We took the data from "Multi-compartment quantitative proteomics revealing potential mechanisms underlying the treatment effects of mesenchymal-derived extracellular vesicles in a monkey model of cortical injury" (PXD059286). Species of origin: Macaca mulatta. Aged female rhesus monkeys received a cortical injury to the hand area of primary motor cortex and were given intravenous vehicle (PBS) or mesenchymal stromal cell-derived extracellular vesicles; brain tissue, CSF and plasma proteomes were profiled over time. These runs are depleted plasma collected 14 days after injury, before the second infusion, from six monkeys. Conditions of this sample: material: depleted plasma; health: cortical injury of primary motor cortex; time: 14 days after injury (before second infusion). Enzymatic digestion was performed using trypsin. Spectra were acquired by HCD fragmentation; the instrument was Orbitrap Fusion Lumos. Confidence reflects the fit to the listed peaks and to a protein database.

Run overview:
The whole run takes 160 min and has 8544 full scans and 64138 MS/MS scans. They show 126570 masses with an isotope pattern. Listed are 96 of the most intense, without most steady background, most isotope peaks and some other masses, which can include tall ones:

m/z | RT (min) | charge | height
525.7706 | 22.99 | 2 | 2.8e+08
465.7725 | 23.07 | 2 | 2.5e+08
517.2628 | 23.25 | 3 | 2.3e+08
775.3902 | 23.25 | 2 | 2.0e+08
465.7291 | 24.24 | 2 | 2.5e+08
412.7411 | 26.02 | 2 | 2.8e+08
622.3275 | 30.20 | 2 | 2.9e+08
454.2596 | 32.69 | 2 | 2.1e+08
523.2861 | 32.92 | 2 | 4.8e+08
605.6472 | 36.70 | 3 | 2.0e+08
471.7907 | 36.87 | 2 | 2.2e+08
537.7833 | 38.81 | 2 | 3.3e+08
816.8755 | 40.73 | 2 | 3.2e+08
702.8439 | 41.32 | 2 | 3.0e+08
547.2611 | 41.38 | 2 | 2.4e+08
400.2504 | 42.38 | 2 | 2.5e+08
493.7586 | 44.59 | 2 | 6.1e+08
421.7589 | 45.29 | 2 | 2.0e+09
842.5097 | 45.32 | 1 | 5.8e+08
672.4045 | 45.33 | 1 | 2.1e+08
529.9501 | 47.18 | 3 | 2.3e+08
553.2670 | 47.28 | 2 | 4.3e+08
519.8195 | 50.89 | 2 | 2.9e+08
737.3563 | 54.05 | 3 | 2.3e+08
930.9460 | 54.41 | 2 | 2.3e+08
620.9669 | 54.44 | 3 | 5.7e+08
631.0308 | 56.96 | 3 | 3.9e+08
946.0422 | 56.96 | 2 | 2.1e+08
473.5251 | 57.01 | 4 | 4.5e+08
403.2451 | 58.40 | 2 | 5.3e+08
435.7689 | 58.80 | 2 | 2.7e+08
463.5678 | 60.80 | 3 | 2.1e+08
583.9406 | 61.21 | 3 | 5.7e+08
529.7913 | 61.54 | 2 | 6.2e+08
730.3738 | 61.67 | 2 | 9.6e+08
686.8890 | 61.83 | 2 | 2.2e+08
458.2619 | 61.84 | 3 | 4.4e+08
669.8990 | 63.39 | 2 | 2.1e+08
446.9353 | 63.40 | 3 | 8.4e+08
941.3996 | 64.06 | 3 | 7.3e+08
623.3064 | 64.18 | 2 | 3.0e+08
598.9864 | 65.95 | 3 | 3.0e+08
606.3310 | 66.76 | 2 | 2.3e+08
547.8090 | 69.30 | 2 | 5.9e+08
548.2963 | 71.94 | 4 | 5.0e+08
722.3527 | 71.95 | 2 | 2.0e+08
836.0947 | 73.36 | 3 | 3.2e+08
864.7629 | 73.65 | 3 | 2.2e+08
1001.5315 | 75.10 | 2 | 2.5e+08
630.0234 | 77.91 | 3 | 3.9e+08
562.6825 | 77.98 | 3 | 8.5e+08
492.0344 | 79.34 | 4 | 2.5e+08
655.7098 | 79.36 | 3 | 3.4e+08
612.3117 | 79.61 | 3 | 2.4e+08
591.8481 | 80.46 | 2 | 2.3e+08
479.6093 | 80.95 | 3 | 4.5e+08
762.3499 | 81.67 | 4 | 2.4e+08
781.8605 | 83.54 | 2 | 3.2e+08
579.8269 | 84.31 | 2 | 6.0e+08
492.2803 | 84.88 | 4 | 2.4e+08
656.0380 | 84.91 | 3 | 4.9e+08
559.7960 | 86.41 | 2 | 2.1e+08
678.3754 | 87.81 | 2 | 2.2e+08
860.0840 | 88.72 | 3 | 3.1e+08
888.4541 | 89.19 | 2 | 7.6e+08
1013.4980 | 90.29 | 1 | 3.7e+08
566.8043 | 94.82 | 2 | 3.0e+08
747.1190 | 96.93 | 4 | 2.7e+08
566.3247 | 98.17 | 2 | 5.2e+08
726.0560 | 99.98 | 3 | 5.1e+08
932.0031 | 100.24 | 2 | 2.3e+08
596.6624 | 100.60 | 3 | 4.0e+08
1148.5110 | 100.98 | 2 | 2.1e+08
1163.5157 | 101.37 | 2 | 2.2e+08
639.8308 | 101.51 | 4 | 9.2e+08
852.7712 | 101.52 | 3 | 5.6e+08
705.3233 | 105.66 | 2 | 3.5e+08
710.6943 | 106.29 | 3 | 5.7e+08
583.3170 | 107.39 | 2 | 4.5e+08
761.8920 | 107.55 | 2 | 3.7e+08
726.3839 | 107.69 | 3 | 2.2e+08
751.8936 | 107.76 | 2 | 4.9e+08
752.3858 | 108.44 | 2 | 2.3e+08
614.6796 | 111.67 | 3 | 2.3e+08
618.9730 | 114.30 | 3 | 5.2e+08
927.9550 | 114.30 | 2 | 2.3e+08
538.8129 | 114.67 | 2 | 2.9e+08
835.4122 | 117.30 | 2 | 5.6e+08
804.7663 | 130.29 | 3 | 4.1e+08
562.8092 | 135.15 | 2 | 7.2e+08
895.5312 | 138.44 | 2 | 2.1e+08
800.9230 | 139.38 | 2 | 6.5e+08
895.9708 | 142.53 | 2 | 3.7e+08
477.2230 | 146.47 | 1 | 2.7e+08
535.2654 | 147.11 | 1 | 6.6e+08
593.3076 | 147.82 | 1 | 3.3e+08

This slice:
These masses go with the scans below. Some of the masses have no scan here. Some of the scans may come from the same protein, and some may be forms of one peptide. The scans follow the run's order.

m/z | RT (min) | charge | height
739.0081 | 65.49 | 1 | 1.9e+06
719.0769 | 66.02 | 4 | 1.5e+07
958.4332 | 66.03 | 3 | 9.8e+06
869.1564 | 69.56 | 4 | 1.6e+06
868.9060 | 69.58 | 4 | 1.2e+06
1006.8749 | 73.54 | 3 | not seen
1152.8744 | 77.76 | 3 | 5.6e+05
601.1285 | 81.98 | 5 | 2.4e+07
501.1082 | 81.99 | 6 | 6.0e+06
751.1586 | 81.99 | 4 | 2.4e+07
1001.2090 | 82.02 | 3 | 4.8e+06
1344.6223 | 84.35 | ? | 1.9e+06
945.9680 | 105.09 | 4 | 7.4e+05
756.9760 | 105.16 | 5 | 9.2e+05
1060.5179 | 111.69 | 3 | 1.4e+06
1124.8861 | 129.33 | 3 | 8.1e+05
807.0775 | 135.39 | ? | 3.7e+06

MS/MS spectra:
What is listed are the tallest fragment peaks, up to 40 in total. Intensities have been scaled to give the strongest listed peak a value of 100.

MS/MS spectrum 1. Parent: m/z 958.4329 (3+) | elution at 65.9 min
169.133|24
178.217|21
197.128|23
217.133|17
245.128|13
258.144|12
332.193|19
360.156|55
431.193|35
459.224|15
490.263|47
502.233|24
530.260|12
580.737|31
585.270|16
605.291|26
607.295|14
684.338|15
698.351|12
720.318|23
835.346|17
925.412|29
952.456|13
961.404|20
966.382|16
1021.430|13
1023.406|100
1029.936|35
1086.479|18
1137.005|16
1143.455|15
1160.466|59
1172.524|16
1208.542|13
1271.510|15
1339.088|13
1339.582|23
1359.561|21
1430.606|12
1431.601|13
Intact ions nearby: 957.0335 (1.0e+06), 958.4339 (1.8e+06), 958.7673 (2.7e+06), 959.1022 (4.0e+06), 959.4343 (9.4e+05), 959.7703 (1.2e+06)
Plausible peptides:
#1 VPFDAATLHTSTAMAAQHGMDDDGTGQK (prob. 99%)
Source protein: Gelsolin (GSN, F7HP21)
Annotated peaks: 169.133 -> a2, 197.128 -> b2, 217.133 -> int PF-28, 245.128 -> int PF, 258.144 -> y2-17, 332.193 -> y3, 360.156 -> int PFD, 431.193 -> int PFDA, 459.224 -> b4, 490.263 -> y5, 502.233 -> int PFDAA, 530.260 -> b5, 580.737 -> y11^2, 605.291 -> y6, 684.338 -> b7-18, 720.318 -> y7, 835.346 -> y8, 925.412 -> y27^3, 961.404 -> y19^2, 966.382 -> y9, 1021.430 -> y20-17^2, 1023.406 -> y10, 1029.936 -> y20^2, 1086.479 -> y21^2, 1137.005 -> y22^2, 1160.466 -> y11, 1172.524 -> y23^2, 1339.088 -> y26^2, 1339.582 -> y26^2 M+1, 1359.561 -> y13, 1430.606 -> y14, 1431.601 -> y14 M+1

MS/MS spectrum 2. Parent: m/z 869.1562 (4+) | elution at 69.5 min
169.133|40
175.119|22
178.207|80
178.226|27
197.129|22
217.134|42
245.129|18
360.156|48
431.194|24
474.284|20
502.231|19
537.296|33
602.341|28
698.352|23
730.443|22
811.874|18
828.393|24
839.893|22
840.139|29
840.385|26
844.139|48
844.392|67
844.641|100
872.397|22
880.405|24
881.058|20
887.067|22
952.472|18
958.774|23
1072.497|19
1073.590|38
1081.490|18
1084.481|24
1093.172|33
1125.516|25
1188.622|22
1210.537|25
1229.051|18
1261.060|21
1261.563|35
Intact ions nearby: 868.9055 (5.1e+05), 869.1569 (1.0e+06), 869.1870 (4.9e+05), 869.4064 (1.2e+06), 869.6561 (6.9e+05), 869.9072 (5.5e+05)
Plausible peptides:
#1 VPFDAATLHTSTAMAAQHGM[Oxidation]DDDGTGQKQIWR with an M+1 precursor (prob. 50%)
#2 VPFDAATLHTSTAM[Oxidation]AAQHGMDDDGTGQKQIWR with an M+1 precursor (prob. 40%)
Source protein: Gelsolin (GSN, F7HP21)
Annotated peaks for the first candidate: 169.133 -> a2, 175.119 -> y1, 197.129 -> b2, 360.156 -> int PFD, 431.194 -> int PFDA, 474.284 -> y3, 502.231 -> int PFDAA, 537.296 -> y9^2, 602.341 -> y4, 730.443 -> y5, 811.874 -> y14^2, 844.139 -> y31^4, 844.392 -> y31^4 M+1, 844.641 -> y31^4 M+2, 880.405 -> y15^2, 952.472 -> b9, 1073.590 -> y9, 1188.622 -> y10, 1210.537 -> y22^2, 1261.060 -> y23^2, 1261.563 -> y23^2 M+1

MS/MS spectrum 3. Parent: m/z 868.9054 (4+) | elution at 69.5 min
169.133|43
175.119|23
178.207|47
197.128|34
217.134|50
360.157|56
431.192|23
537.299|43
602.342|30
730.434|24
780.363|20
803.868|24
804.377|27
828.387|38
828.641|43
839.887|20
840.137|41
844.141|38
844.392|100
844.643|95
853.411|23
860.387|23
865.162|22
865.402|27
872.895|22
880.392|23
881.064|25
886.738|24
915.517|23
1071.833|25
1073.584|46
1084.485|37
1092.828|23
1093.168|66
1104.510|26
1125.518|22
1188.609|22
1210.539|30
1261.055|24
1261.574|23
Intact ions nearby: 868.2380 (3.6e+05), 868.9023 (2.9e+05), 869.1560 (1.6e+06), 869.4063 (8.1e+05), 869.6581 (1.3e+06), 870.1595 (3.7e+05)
Compared with scan 1, this peptide measures about 599.32 Da heavier. Recurring here: that scan's b2. Shifted by that mass, divided by the ion's charge: that scan's y11^2 to 880.392 (y15^2 here), y19^2 to 1261.055 (y23^2 here).
Plausible peptides:
#1 VPFDAATLHTSTAMAAQHGM[Oxidation]DDDGTGQKQIWR (prob. 50%)
#2 VPFDAATLHTSTAM[Oxidation]AAQHGMDDDGTGQKQIWR (prob. 35%)
Source protein: Gelsolin (GSN, F7HP21)
Annotated peaks for the first candidate: 169.133 -> a2, 175.119 -> y1, 197.128 -> b2, 360.157 -> int PFD, 431.192 -> int PFDA, 537.299 -> y9^2, 602.342 -> y4, 730.434 -> y5, 844.141 -> y31^4, 844.392 -> y31^4 M+1, 844.643 -> y31^4 M+2, 880.392 -> y15^2, 886.738 -> y24^3, 915.517 -> y7, 1073.584 -> y9, 1092.828 -> y30^3, 1093.168 -> y30^3 M+1, 1188.609 -> y10, 1210.539 -> y22^2, 1261.055 -> y23^2

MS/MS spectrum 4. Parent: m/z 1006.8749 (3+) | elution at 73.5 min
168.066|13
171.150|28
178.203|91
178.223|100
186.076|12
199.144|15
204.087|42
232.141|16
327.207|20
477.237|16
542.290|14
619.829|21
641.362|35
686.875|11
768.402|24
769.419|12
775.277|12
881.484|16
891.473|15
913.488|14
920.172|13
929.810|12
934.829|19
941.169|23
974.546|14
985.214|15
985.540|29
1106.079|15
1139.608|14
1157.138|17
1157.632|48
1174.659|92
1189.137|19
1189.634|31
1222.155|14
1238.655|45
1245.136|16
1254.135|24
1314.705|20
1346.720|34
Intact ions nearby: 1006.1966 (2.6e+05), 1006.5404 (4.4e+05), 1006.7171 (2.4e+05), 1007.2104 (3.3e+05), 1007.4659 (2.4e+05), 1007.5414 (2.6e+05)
Plausible peptides:
#1 VVQGKEPAHLMSLFGGKPM[Oxidation]IIYKGGTSR with an M+1 precursor (prob. 85%)
#2 VVQGKEPAHLMSLFGGKP[Oxidation]MIIYKGGTSR with an M+1 precursor (prob. 5%)
Source protein: Gelsolin (GSN, F7HP21)
Annotated peaks for the first candidate: 171.150 -> a2, 199.144 -> b2, 327.207 -> b3, 477.237 -> y5, 619.829 -> y11^2, 641.362 -> b6, 686.875 -> b13-18^2, 768.402 -> y7, 769.419 -> b14^2, 881.484 -> y8, 985.214 -> precursor-64^3, 1157.138 -> y22-64^2, 1157.632 -> y22-64^2 M+1, 1174.659 -> y11-64, 1189.137 -> y22^2, 1189.634 -> y22^2 M+1, 1238.655 -> y11, 1245.136 -> y23-17^2

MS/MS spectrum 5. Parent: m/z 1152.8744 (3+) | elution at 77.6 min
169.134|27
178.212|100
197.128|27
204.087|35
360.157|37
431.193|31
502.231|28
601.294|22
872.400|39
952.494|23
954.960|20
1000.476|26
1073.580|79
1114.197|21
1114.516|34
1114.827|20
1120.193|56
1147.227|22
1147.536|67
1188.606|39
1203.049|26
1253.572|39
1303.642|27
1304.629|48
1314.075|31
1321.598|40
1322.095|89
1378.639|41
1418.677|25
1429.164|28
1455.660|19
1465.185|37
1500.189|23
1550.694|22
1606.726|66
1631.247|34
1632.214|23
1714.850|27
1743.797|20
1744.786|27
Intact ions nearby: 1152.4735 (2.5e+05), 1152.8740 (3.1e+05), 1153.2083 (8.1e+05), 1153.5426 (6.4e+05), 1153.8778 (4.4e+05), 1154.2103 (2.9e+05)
Against scan 1, this peptide measures about 583.32 Da heavier. Recurring here: scan 1's b2. Moved by the same mass: that scan's y5 to 1073.580 (y9 here), y6 to 1188.606 (y10 here), y7 to 1303.642 (y11 here), y8 to 1418.677 (y12 here), y10 to 1606.726 (y14 here).
Plausible peptides:
#1 VPFDAATLHTSTAMAAQHGMDDDGTGQKQIWR (prob. 90%)
Source protein: Gelsolin (GSN, F7HP21)
Annotated peaks: 169.134 -> a2, 197.128 -> b2, 360.157 -> int PFD, 431.193 -> int PFDA, 502.231 -> int PFDAA, 601.294 -> b6, 872.400 -> y15^2, 952.494 -> b9, 1073.580 -> y9, 1188.606 -> y10, 1303.642 -> y11, 1321.598 -> y24^2, 1322.095 -> y24^2 M+1, 1418.677 -> y12, 1455.660 -> y27-17^2, 1606.726 -> y14, 1743.797 -> y15, 1744.786 -> y15 M+1

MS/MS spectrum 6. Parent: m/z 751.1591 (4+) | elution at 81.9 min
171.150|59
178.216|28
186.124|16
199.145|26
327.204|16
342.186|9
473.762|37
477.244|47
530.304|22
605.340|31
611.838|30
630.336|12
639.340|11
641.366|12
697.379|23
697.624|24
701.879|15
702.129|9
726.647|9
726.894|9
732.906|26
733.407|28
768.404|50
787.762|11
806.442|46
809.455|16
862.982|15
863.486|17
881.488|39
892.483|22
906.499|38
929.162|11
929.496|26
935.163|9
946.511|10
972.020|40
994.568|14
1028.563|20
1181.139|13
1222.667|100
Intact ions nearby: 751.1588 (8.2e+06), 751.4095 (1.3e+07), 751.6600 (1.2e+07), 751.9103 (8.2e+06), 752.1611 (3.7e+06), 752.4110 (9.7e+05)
Plausible peptides:
#1 VVQGKEPAHLMSLFGGKPMIIYKGGTSR (prob. 99%)
Source protein: Gelsolin (GSN, F7HP21)
Annotated peaks: 171.150 -> a2, 186.124 -> int GK, 199.145 -> b2, 327.204 -> b3, 342.186 -> int PMI, 473.762 -> b9^2, 477.244 -> y5, 530.304 -> b10^2, 605.340 -> y6, 611.838 -> y11^2, 630.336 -> b12-18^2, 639.340 -> b12^2, 641.366 -> b6, 732.906 -> y14^2, 733.407 -> y14^2 M+1, 768.404 -> y7, 787.762 -> y22^3, 806.442 -> y15^2, 809.455 -> b8, 862.982 -> y16^2, 863.486 -> y8-18, 881.488 -> y8, 892.483 -> y25^3, 906.499 -> y17^2, 929.496 -> b9-17, 935.163 -> y26^3, 946.511 -> b9, 972.020 -> y18^2, 994.568 -> y9, 1028.563 -> y19^2, 1181.139 -> y22^2, 1222.667 -> y11

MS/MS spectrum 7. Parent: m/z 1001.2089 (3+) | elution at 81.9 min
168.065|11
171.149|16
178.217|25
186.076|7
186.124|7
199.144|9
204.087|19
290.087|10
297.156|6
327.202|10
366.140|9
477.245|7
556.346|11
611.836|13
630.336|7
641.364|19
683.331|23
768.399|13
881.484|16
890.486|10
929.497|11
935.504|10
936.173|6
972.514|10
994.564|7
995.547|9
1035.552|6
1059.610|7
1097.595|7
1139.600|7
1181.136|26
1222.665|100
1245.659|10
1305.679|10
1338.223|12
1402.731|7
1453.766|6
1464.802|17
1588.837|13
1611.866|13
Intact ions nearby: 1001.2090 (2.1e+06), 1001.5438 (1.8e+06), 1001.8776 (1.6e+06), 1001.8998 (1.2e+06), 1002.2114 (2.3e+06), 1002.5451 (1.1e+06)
The same neutral mass as scan 6, in a different charge state and at about the same time. Shared peaks include scan 6's b6, y5, y7, y8, y9, y11, y11^2 and y22^2.
Plausible peptides:
#1 VVQGKEPAHLMSLFGGKPMIIYKGGTSR (prob. 90%)
Source protein: Gelsolin (GSN, F7HP21)
Annotated peaks: 171.149 -> a2, 186.124 -> int GK, 199.144 -> b2, 327.202 -> b3, 477.245 -> y5, 611.836 -> y11^2, 630.336 -> b12-18^2, 641.364 -> b6, 768.399 -> y7, 881.484 -> y8, 890.486 -> b17^2, 929.497 -> b9-17, 994.564 -> y9, 995.547 -> precursor-17^3, 1059.610 -> b10, 1181.136 -> y22^2, 1222.665 -> y11, 1245.659 -> y23^2, 1338.223 -> y25^2, 1464.802 -> y14, 1611.866 -> y15

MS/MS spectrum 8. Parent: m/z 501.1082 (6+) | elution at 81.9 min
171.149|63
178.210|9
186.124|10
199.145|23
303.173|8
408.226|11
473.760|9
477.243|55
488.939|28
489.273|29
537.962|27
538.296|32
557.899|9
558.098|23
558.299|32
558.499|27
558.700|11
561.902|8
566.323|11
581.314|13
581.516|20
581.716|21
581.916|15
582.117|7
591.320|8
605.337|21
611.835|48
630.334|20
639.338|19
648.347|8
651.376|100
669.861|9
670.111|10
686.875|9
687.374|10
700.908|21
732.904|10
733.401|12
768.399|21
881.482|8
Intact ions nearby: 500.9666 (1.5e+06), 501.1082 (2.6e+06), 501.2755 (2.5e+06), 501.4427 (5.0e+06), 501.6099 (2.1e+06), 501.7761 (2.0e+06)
Same neutral mass as scan 7, at another charge and at about the same time. Shared peaks include scan 7's b2, y5, y7, y8 and y11^2.
Plausible peptides:
#1 VVQGKEPAHLMSLFGGKPMIIYKGGTSR (prob. 90%)
Source protein: Gelsolin (GSN, F7HP21)
Annotated peaks: 171.149 -> a2, 186.124 -> int GK, 199.145 -> b2, 303.173 -> y6^2, 408.226 -> y11^3, 473.760 -> b9^2, 477.243 -> y5, 488.939 -> y14^3, 489.273 -> y9-17^2, 537.962 -> y15^3, 538.296 -> y15^3 M+1, 605.337 -> y6, 611.835 -> y11^2, 630.334 -> b12-18^2, 639.338 -> b12^2, 648.347 -> y18^3, 686.875 -> b13-18^2, 687.374 -> b13-17^2, 732.904 -> y14^2, 733.401 -> y14^2 M+1, 768.399 -> y7, 881.482 -> y8

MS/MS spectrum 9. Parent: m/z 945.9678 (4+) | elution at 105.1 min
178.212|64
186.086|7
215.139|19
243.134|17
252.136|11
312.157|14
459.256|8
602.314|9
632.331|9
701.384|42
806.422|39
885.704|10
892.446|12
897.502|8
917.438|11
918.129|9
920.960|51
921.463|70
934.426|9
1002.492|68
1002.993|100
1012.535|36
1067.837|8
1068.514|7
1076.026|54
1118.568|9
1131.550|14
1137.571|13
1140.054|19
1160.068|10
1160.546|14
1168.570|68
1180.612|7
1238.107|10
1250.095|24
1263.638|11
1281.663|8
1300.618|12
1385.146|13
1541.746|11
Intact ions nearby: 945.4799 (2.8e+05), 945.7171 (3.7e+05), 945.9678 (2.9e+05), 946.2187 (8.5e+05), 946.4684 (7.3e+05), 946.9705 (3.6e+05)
Plausible peptides:
#1 IEGSSKVPVDPATYGQFYGGDSYIILYNYRHGGR with an M+1 precursor (prob. 90%)
Source protein: Gelsolin (GSN, F7HP21)
Annotated peaks: 186.086 -> int GQ, 215.139 -> a2, 243.134 -> b2, 312.157 -> int PVD, 602.314 -> b6, 632.331 -> b13-18^2, 701.384 -> b7, 806.422 -> y13^2, 892.446 -> y15^2, 897.502 -> b9, 920.960 -> y16^2, 921.463 -> y16^2 M+1, 1002.492 -> y17^2, 1002.993 -> y17^2 M+1, 1012.535 -> b10, 1076.026 -> y18^2, 1131.550 -> y19-17^2, 1140.054 -> y19^2, 1168.570 -> y20^2, 1180.612 -> b12, 1250.095 -> y21^2, 1281.663 -> b13, 1300.618 -> y22^2

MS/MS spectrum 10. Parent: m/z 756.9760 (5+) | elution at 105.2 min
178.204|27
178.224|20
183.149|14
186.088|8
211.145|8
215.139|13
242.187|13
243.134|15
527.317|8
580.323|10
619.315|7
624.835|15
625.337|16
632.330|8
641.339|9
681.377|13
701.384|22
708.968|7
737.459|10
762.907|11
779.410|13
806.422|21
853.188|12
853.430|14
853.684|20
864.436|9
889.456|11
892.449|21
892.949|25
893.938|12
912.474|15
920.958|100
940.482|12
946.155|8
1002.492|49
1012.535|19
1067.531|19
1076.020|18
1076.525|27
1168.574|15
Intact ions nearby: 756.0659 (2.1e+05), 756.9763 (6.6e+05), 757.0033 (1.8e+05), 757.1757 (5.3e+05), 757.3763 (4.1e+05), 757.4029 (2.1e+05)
Plausible peptides:
#1 IEGSSKVPVDPATYGQFYGGDSYIILYNYRHGGR with an M+1 precursor (prob. 90%)
Source protein: Gelsolin (GSN, F7HP21)
Annotated peaks: 186.088 -> int GQ, 215.139 -> a2, 243.134 -> b2, 624.835 -> y10^2, 625.337 -> y10^2 M+1, 632.330 -> b13-18^2, 641.339 -> b13^2, 681.377 -> y11^2, 701.384 -> b7, 762.907 -> y12^2, 806.422 -> y13^2, 892.449 -> y15^2, 892.949 -> y15^2 M+1, 920.958 -> y16^2, 1002.492 -> y17^2, 1012.535 -> b10, 1076.020 -> y18^2, 1076.525 -> y18^2 M+1, 1168.574 -> y20^2

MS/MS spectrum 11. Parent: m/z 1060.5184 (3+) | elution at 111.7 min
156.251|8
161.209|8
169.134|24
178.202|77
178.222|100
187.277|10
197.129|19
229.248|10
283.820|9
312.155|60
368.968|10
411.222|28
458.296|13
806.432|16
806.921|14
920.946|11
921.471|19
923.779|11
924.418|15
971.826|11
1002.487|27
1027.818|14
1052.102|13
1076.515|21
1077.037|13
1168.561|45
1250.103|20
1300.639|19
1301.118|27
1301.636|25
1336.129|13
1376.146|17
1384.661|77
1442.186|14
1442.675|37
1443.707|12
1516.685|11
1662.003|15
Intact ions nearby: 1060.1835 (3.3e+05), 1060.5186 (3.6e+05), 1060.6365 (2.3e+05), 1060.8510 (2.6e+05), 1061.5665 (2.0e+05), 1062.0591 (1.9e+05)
Plausible peptides:
#1 VPVDPATYGQFYGGDSYIILYNYRHGGR with an M+1 precursor (prob. 90%)
Source protein: Gelsolin (GSN, F7HP21)
Annotated peaks: 169.134 -> a2, 197.129 -> b2, 312.155 -> int PVD, 411.222 -> b4, 806.432 -> y13^2, 920.946 -> y16^2, 1002.487 -> y17^2, 1168.561 -> y20^2, 1250.103 -> y21^2, 1300.639 -> y22^2, 1336.129 -> y23^2, 1376.146 -> y24-17^2, 1384.661 -> y24^2, 1442.186 -> y25^2, 1442.675 -> y25^2 M+1

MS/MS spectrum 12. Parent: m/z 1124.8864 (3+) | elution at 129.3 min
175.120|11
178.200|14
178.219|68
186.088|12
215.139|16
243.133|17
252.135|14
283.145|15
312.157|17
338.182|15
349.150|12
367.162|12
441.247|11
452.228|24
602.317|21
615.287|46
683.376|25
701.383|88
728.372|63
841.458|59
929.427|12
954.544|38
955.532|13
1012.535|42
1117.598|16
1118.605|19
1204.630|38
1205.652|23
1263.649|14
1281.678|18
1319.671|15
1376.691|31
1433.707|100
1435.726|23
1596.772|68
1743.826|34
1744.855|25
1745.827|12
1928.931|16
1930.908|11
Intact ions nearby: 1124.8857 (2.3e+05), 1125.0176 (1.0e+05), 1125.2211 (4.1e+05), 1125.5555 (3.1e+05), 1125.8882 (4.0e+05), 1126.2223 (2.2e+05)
Plausible peptides:
#1 IEGSSKVPVDPATYGQFYGGDSYIILYNYR (prob. 99%)
Source protein: Gelsolin (GSN, F7HP21)
Annotated peaks: 175.120 -> y1, 186.088 -> int GQ, 215.139 -> a2, 243.133 -> b2, 312.157 -> int PVD, 338.182 -> y2, 349.150 -> int YGQ, 452.228 -> y3, 602.317 -> b6, 615.287 -> y4, 683.376 -> b7-18, 701.383 -> b7, 728.372 -> y5, 841.458 -> y6, 954.544 -> y7, 1012.535 -> b10, 1117.598 -> y8, 1118.605 -> y8 M+1, 1204.630 -> y9, 1263.649 -> b13-18, 1281.678 -> b13, 1319.671 -> y10, 1376.691 -> y11, 1433.707 -> y12, 1596.772 -> y13, 1743.826 -> y14, 1928.931 -> y16

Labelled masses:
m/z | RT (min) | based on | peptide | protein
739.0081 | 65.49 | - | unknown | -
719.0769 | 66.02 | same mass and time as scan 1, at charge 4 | VPFDAATLHTSTAMAAQHGMDDDGTGQK | GSN
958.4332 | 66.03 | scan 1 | VPFDAATLHTSTAMAAQHGMDDDGTGQK | GSN
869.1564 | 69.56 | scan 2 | VPFDAATLHTSTAMAAQHGM[Oxidation]DDDGTGQKQIWR with an M+1 precursor (site uncertain) | GSN
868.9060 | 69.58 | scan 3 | VPFDAATLHTSTAMAAQHGM[Oxidation]DDDGTGQKQIWR (site uncertain) | GSN
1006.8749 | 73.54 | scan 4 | VVQGKEPAHLMSLFGGKPM[Oxidation]IIYKGGTSR with an M+1 precursor (site uncertain) | GSN
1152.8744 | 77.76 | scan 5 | VPFDAATLHTSTAMAAQHGMDDDGTGQKQIWR | GSN
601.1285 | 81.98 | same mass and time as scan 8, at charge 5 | VVQGKEPAHLMSLFGGKPMIIYKGGTSR | GSN
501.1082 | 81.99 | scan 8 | VVQGKEPAHLMSLFGGKPMIIYKGGTSR | GSN
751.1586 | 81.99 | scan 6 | VVQGKEPAHLMSLFGGKPMIIYKGGTSR | GSN
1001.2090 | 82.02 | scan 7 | VVQGKEPAHLMSLFGGKPMIIYKGGTSR | GSN
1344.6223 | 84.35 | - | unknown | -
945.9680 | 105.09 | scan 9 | IEGSSKVPVDPATYGQFYGGDSYIILYNYRHGGR with an M+1 precursor | GSN
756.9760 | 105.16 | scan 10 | IEGSSKVPVDPATYGQFYGGDSYIILYNYRHGGR with an M+1 precursor | GSN
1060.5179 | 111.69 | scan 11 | VPVDPATYGQFYGGDSYIILYNYRHGGR with an M+1 precursor | GSN
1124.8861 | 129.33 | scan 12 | IEGSSKVPVDPATYGQFYGGDSYIILYNYR | GSN
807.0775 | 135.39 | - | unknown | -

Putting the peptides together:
- Scans 1, 2, 3, 4, 5, 6, 7, 8, 9, 10, 11 and 12: 6 peptides of Gelsolin (GSN, F7HP21). These scans cover residues 447-512 and 553-580 of its 809 residues.